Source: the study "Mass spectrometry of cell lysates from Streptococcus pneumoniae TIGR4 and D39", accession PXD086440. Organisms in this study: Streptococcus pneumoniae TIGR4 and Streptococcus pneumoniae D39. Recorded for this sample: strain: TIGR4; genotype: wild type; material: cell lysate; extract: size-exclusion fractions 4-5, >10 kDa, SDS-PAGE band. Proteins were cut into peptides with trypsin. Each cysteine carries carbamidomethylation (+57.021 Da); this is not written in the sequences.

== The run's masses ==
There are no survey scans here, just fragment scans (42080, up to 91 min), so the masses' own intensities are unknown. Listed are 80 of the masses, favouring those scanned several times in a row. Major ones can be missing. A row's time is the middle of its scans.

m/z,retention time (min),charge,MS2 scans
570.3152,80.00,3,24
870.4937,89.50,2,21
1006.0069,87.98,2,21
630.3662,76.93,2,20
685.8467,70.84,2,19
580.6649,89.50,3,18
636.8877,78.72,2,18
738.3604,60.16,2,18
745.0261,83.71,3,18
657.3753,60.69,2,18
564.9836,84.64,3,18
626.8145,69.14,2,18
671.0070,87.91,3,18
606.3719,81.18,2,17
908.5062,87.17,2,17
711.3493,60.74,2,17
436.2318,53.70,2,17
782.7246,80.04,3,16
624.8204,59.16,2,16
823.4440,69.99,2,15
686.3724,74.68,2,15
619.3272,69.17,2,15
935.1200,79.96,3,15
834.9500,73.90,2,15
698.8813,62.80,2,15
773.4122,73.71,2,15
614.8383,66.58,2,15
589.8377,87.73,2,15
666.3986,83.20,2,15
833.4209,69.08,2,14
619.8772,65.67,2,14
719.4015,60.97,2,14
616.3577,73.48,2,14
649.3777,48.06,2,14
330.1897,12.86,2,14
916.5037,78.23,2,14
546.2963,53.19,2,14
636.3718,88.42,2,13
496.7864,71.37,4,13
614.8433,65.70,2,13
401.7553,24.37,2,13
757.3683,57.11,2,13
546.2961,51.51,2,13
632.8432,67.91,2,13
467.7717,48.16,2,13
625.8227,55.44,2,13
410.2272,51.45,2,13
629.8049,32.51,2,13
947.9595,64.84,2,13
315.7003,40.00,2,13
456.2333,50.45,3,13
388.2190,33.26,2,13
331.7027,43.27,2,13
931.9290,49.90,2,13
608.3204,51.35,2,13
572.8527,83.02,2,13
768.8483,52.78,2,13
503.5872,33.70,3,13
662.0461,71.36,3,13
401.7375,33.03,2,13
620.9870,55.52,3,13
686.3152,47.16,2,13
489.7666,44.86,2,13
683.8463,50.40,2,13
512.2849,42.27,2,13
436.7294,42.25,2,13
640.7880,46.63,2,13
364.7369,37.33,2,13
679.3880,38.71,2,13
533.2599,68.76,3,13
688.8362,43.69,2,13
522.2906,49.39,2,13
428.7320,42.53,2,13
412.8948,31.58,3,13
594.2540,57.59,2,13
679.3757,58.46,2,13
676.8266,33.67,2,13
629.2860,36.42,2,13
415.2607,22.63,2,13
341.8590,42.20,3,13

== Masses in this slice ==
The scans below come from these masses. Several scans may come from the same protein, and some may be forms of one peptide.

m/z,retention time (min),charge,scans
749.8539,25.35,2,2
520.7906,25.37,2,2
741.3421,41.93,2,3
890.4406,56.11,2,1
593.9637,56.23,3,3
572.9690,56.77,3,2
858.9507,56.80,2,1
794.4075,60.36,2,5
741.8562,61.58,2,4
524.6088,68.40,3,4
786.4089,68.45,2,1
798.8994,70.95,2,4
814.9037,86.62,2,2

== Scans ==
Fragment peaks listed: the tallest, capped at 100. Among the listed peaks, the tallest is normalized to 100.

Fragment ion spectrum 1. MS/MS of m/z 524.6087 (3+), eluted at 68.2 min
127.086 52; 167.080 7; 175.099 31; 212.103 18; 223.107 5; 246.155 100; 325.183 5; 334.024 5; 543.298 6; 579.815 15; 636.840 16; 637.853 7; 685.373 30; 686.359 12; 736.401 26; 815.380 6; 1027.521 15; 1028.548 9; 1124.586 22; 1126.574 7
Proposed sequence: AMPNLNVFRPADAR (90%)
Protein: Probable transketolase (tkt, P22976)
Peak identities: 246.155 (y2+), 685.373 (y6+), 212.103 (internal PN), 636.840 (y11++), 579.815 (y10++)

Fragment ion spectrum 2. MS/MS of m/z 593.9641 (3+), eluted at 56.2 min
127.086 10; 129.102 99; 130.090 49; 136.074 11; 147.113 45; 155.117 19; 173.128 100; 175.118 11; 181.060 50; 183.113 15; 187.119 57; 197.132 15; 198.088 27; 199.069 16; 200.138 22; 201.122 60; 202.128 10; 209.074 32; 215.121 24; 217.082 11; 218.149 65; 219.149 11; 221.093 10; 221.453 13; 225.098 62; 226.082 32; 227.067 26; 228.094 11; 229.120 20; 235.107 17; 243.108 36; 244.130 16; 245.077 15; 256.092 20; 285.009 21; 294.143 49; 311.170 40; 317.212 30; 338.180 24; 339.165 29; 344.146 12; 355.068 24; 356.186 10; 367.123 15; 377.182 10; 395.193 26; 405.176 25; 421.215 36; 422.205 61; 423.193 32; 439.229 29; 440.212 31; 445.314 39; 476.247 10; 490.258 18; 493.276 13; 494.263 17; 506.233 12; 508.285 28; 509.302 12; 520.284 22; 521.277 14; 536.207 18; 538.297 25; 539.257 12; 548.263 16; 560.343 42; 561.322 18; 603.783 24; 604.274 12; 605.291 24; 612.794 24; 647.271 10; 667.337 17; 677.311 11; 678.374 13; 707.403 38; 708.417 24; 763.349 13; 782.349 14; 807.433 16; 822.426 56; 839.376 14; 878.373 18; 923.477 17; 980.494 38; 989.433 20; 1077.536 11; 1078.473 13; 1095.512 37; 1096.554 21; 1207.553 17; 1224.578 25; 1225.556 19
Proposed sequence: QNLTVEDGTDFDKVAK (99%)
Protein: Probable transketolase (tkt, P22976)
Peak identities: 129.102 (y1-H2O+), 218.149 (y2+), 225.098 (b2-H2O+), 201.122 (y2-NH3+), 822.426 (y7+), 147.113 (y1+), 560.343 (y5+), 445.314 (y4+), 980.494 (y9+), 707.403 (y6+), 1095.512 (y10+), 243.108 (b2+), 226.082 (b2-NH3+), 440.212 (b4-NH3+), 317.212 (y3+), 439.229 (b4-H2O+), 339.165 (b3-NH3+), 538.297 (b5-H2O+), 1224.578 (y11+), 338.180 (b3-H2O+), 603.783 (y11-H2O++), 612.794 (y11++), 200.138 (y2-H2O+), 1207.553 (y11-NH3+), 667.337 (b6-H2O+), 923.477 (y8+), 548.263 (y10++), 782.349 (b7-H2O+), 839.376 (b8-H2O+), 604.274 (y11-NH3++), 539.257 (y10-H2O++), 1077.536 (y10-H2O+), 356.186 (b3+)

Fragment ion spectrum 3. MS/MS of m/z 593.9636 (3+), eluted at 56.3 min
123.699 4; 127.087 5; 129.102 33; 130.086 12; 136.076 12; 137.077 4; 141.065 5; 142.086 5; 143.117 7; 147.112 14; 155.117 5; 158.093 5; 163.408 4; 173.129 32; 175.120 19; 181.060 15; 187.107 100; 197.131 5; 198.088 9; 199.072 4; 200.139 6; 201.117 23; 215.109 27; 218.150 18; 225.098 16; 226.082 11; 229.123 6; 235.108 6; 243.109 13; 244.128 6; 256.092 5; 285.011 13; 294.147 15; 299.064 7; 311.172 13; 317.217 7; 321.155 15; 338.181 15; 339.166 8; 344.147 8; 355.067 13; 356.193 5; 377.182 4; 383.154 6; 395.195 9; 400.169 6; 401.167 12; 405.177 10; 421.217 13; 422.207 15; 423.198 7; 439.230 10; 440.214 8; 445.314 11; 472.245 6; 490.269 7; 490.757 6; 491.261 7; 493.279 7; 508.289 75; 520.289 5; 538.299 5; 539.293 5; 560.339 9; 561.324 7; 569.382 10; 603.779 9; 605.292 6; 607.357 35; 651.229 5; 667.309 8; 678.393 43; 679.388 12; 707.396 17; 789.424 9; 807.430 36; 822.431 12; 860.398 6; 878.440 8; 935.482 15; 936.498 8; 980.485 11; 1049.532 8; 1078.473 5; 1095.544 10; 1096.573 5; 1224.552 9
Same precursor as scan 2 and at about the same time. Shared peaks include scan 2's y1+, y2+, y3+, y4+, y5+, y6+, y7+ and y11+.
Proposed sequence: QNLTVEDGTDFDKVAK (99%)
Protein: Probable transketolase (tkt, P22976)
Peak identities: 129.102 (y1-H2O+), 218.150 (y2+), 707.396 (y6+), 225.098 (b2-H2O+), 338.181 (b3-H2O+), 147.112 (y1+), 243.109 (b2+), 130.086 (y1-NH3+), 822.431 (y7+), 445.314 (y4+), 226.082 (b2-NH3+), 1095.544 (y10+), 439.230 (b4-H2O+), 603.779 (y11-H2O++), 560.339 (y5+), 1224.552 (y11+), 440.214 (b4-NH3+), 339.166 (b3-NH3+), 490.269 (internal FDKV), 317.217 (y3+), 491.261 (y9++ iso1), 200.139 (y2-H2O+), 490.757 (y9++), 356.193 (b3+), 539.293 (b5-NH3+), 538.299 (b5-H2O+)
Likely co-fragmented peptide: DVEGVNNNGAEAVGLYR [z=3] - 175.120 (y1+), 344.147 (b3+), 401.167 (b4+), 508.289 (y4+), 607.357 (y5+), 678.393 (y6+), 807.430 (y7+), 1049.532 (y10+)

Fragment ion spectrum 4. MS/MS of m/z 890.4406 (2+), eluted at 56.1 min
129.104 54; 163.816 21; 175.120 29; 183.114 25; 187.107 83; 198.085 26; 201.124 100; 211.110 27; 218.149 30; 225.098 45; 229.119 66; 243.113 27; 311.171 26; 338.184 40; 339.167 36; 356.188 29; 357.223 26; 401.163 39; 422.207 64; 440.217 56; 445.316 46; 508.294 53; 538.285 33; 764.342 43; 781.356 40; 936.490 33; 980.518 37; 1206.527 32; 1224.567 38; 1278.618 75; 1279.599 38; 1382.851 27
Same neutral mass as scan 3, in a different charge state and at about the same time. Shared peaks include scan 3's b2+, b3+, y2+, y4+ and y11+.
Proposed sequence: QNLTVEDGTDFDKVAK (90%)
Protein: Probable transketolase (tkt, P22976)
Peak identities: 201.124 (y2-NH3+), 440.217 (b4-NH3+), 129.104 (y1-H2O+), 445.316 (y4+), 225.098 (b2-H2O+), 338.184 (b3-H2O+), 1224.567 (y11+), 980.518 (y9+), 339.167 (b3-NH3+), 218.149 (y2+), 356.188 (b3+), 243.113 (b2+)

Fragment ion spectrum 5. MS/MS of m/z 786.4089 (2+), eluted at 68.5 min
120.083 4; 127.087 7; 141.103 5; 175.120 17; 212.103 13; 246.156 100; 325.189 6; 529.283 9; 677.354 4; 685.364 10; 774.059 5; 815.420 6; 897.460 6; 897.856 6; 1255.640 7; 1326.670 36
Proposed sequence: AMPNLNVFRPADAR (90%)
Protein: Probable transketolase (tkt, P22976)
Peak identities: 246.156 (y2+), 1326.670 (b12+), 175.120 (y1+), 212.103 (internal PN), 685.364 (y6+), 529.283 (y5+), 1255.640 (y11-NH3+), 325.189 (internal PNL), 815.420 (y7-NH3+), 120.083 (Imm-F)

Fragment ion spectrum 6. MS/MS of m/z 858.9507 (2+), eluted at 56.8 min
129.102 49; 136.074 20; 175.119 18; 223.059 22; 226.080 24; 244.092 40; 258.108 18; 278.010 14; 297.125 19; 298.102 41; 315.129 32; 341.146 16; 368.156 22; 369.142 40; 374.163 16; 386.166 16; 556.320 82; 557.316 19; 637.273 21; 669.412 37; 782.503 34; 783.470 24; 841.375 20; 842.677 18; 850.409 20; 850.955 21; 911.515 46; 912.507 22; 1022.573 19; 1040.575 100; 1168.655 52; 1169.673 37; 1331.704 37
Proposed sequence: QDAAYKEEILPNAVR (99%)
Protein: Probable transketolase (tkt, P22976)
Peak identities: 1040.575 (y9+), 556.320 (y5+), 1168.655 (y10+), 911.515 (y8+), 298.102 (b3-NH3+), 369.142 (b4-NH3+), 244.092 (b2+), 669.412 (y6+), 315.129 (b3+), 226.080 (b2-H2O+), 368.156 (b4-H2O+), 136.074 (Imm-Y), 1022.573 (y9-H2O+), 175.119 (y1+), 258.108 (internal DAA), 386.166 (b4+)

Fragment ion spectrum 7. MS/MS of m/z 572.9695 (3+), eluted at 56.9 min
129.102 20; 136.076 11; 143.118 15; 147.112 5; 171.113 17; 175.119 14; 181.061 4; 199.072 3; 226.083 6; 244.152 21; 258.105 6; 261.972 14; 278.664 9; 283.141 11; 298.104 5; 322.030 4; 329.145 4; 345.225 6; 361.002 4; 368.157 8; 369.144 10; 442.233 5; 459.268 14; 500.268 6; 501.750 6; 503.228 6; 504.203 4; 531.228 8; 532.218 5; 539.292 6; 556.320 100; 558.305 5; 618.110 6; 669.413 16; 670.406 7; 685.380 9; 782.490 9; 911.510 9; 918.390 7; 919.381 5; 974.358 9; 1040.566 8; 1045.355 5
The same neutral mass as scan 6, at another charge and at about the same time. The peaks in common include that scan's y1+, y5+ and y9+.
Proposed sequence: QDAAYKEEILPNAVR (99%)
Protein: Probable transketolase (tkt, P22976)
Peak identities: 556.320 (y5+), 171.113 (internal AV), 143.118 (internal AV-CO), 459.268 (y4+), 175.119 (y1+), 136.076 (Imm-Y), 283.141 (internal PNA), 369.144 (b4-NH3+), 278.664 (y5++), 782.490 (y7+), 368.157 (b4-H2O+), 1040.566 (y9+), 918.390 (b8-NH3+), 500.268 (internal KEEI), 226.083 (b2-H2O+), 539.292 (y5-NH3+), 345.225 (y3+), 298.104 (b3-NH3+)

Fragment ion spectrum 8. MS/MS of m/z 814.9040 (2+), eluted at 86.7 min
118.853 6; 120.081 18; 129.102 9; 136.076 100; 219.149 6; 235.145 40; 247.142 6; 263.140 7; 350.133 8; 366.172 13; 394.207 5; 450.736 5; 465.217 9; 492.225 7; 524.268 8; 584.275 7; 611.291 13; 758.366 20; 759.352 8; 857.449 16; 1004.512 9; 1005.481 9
Proposed sequence: VYGGTFFVFSDYVK (90%)
Protein: Probable transketolase (tkt, P22976)
Peak identities: 136.076 (Imm-Y), 235.145 (a2+), 758.366 (y6+), 120.081 (Imm-F), 857.449 (y7+), 129.102 (y1-H2O+), 1004.512 (y8+), 524.268 (y4+), 263.140 (b2+)

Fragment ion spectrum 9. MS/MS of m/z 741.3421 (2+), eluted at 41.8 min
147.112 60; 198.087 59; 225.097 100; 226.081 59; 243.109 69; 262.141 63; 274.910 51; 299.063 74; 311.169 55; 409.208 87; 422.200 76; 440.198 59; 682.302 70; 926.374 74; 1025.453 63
Relative to scan 3, the neutral mass is about 298.20 Da lighter. Shared peaks include scan 3's b2+ and y1+. Moved by the same mass: that scan's y5+ to 262.141 (y2+ here).
Proposed sequence: QNLTVEDGTDFDK (99%)
Protein: Probable transketolase (tkt, P22976)
Peak identities: 225.097 (b2-H2O+), 409.208 (y3+), 926.374 (y8+), 682.302 (y6+), 243.109 (b2+), 1025.453 (y9+), 262.141 (y2+), 147.112 (y1+), 226.081 (b2-NH3+)

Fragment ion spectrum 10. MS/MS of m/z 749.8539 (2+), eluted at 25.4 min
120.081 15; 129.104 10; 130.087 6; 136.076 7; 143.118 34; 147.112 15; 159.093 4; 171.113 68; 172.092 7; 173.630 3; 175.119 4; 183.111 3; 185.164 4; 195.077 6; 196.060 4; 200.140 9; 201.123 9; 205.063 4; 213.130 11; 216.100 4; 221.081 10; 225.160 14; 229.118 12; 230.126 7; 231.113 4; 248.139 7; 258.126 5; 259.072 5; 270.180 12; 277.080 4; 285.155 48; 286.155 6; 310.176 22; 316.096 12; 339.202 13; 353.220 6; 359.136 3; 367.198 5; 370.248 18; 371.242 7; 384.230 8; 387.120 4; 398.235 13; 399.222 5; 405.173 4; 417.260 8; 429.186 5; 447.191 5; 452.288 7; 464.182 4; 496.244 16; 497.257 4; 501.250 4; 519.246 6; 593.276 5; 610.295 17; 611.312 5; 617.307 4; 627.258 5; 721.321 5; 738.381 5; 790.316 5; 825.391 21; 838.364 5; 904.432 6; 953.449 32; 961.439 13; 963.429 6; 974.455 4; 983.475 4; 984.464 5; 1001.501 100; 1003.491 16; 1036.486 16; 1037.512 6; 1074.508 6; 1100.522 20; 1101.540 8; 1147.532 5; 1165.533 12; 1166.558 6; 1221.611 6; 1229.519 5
Proposed sequence: VAVEM[Oxidation]GASQNWYK (99%)
Protein: Probable transketolase (tkt, P22976)
Peak identities: 171.113 (b2+), 143.118 (a2+), 953.449 (y8+), 310.176 (y2+), 825.391 (y6+), 610.295 (y4+), 1036.486 (y9-CH4SO+), 147.112 (y1+), 270.180 (b3+), 136.076 (Imm-Y), 130.087 (y1-NH3+), 1229.519 (y10+), 721.321 (y5-NH3+), 399.222 (b4+), 593.276 (y4-NH3+), 447.191 (internal AVEM[Oxidation]), 429.186 (internal QNW), 159.093 (Imm-W)

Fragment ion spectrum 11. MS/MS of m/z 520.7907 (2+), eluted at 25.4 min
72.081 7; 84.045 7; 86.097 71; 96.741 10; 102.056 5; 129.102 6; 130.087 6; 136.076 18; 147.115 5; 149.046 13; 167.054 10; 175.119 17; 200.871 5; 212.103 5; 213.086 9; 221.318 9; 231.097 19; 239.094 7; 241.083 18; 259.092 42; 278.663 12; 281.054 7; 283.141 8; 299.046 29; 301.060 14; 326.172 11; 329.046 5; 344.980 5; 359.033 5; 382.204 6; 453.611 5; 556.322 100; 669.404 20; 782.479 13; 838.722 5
Against scan 7, this peptide measures about 676.32 Da lighter. Shared peaks include that scan's y1+, y5+, y5++ and y7+.
Proposed sequence: EEILPNAVR (99%)
Protein: Probable transketolase (tkt, P22976)
Peak identities: 556.322 (y5+), 86.097 (Imm-L/I), 259.092 (b2+), 669.404 (y6+), 231.097 (a2+), 241.083 (b2-H2O+), 175.119 (y1+), 782.479 (y7+), 278.663 (y5++), 283.141 (internal PNA), 72.081 (Imm-V), 84.045 (Imm-E-H2O), 212.103 (internal PN), 102.056 (a1+)

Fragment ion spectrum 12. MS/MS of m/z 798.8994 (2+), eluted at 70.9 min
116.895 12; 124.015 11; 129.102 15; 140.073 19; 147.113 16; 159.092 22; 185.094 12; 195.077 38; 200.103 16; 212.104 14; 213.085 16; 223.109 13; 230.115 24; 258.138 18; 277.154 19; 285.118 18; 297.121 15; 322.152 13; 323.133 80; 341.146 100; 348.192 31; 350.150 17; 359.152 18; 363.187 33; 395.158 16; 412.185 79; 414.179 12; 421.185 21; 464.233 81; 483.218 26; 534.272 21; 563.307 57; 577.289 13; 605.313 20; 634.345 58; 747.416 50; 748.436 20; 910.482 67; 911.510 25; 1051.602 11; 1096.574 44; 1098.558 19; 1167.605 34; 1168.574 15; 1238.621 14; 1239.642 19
Proposed sequence: ETQAAWYLAVTSEK (99%)
Protein: Probable transketolase (tkt, P22976)
Peak identities: 341.146 (b3-H2O+), 464.233 (y4+), 412.185 (b4-H2O+), 910.482 (y8+), 634.345 (y6+), 563.307 (y5+), 747.416 (y7+), 1096.574 (y9+), 1167.605 (y10+), 363.187 (y3+), 348.192 (internal YLA), 483.218 (b5-H2O+), 230.115 (internal TQ), 159.092 (Imm-W), 421.185 (internal AWY), 534.272 (internal AWYL), 277.154 (internal YL), 359.152 (b3+), 350.150 (internal WY), 213.085 (b2-H2O+), 147.113 (y1+), 200.103 (internal QA), 129.102 (y1-H2O+), 212.104 (internal TQ-H2O), 1238.621 (y11+), 322.152 (internal WY-CO)

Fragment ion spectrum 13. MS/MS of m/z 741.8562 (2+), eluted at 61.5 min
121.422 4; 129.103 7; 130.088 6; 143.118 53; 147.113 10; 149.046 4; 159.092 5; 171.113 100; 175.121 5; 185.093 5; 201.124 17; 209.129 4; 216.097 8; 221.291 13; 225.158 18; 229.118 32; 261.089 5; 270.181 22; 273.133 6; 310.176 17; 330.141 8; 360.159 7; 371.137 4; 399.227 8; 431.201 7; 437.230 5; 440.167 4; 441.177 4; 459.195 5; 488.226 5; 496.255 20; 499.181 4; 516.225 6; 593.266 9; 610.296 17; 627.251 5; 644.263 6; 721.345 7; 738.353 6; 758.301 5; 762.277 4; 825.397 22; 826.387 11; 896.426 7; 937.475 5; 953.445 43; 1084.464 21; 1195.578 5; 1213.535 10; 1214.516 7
Compared with scan 10, this peptide measures about 16.00 Da lighter. The peaks in common include that scan's b2+, b3+, b4+, y1+, y2+, y4+, y6+ and y8+. Shifted by that mass: that scan's y10+ to 1213.535.
Proposed sequence: VAVEMGASQNWYK (99%)
Protein: Probable transketolase (tkt, P22976)
Peak identities: 171.113 (b2+), 143.118 (a2+), 953.445 (y8+), 229.118 (internal VE), 270.181 (b3+), 825.397 (y6+), 496.255 (y3+), 610.296 (y4+), 310.176 (y2+), 201.124 (internal VE-CO), 147.113 (y1+), 1213.535 (y10+), 593.266 (y4-NH3+), 216.097 (internal SQ), 399.227 (b4+), 330.141 (internal SQN), 896.426 (y7+), 360.159 (internal VEM), 129.103 (y1-H2O+), 738.353 (y5+), 130.088 (y1-NH3+), 159.092 (Imm-W), 261.089 (internal EM)

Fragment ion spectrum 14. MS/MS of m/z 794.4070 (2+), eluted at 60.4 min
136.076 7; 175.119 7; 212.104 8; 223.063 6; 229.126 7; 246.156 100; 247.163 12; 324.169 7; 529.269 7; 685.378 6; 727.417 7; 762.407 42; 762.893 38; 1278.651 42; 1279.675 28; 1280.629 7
Compared with scan 5, the neutral mass is about 16.00 Da heavier. The peaks in common include that scan's y1+, y2+ and y6+.
Proposed sequence: AM[Oxidation]PNLNVFRPADAR (90%)
Protein: Probable transketolase (tkt, P22976)
Peak identities: 246.156 (y2+), 1278.651 (b12-CH4SO+), 762.407 (prec-CH4SO++), 229.126 (y2-NH3+), 529.269 (y5+), 175.119 (y1+), 685.378 (y6+)

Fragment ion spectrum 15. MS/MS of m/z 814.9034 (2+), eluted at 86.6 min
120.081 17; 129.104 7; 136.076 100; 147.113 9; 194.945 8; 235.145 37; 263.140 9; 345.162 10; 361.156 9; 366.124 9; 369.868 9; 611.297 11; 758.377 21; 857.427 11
Proposed sequence: VYGGTFFVFSDYVK (90%)
Protein: Probable transketolase (tkt, P22976)
Peak identities: 136.076 (Imm-Y), 235.145 (a2+), 758.377 (y6+), 120.081 (Imm-F), 857.427 (y7+), 611.297 (y5+), 147.113 (y1+), 263.140 (b2+)

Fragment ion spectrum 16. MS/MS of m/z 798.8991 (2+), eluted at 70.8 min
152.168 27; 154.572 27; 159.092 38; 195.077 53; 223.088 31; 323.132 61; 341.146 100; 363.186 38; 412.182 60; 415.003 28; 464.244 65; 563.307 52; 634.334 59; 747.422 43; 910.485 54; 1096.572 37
Same precursor as scan 12 and at about the same time. Shared peaks include scan 12's y3+, y4+, y5+, y6+, y7+, y8+ and y9+.
Proposed sequence: ETQAAWYLAVTSEK (99%)
Protein: Probable transketolase (tkt, P22976)
Peak identities: 341.146 (b3-H2O+), 464.244 (y4+), 412.182 (b4-H2O+), 634.334 (y6+), 910.485 (y8+), 563.307 (y5+), 747.422 (y7+), 363.186 (y3+), 159.092 (Imm-W), 1096.572 (y9+)

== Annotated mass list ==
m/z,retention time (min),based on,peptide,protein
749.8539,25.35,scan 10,VAVEM[Oxidation]GASQNWYK,tkt
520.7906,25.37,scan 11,EEILPNAVR,tkt
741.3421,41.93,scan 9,QNLTVEDGTDFDK,tkt
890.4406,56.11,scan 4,QNLTVEDGTDFDKVAK,tkt
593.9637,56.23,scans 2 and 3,QNLTVEDGTDFDKVAK,tkt
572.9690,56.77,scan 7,QDAAYKEEILPNAVR,tkt
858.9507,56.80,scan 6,QDAAYKEEILPNAVR,tkt
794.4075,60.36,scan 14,AM[Oxidation]PNLNVFRPADAR,tkt
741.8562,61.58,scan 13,VAVEMGASQNWYK,tkt
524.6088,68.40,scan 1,AMPNLNVFRPADAR,tkt
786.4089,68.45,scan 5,AMPNLNVFRPADAR,tkt
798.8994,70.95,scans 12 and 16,ETQAAWYLAVTSEK,tkt
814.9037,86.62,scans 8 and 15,VYGGTFFVFSDYVK,tkt

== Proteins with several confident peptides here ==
- Scans 1, 2, 3, 4, 5, 6, 7, 8, 9, 10, 11, 12, 13, 14, 15 and 16: 8 peptides of Probable transketolase (tkt, P22976). These scans cover residues 426-439, 481-508, 518-533, 587-601 and 604-616 of its 658 residues.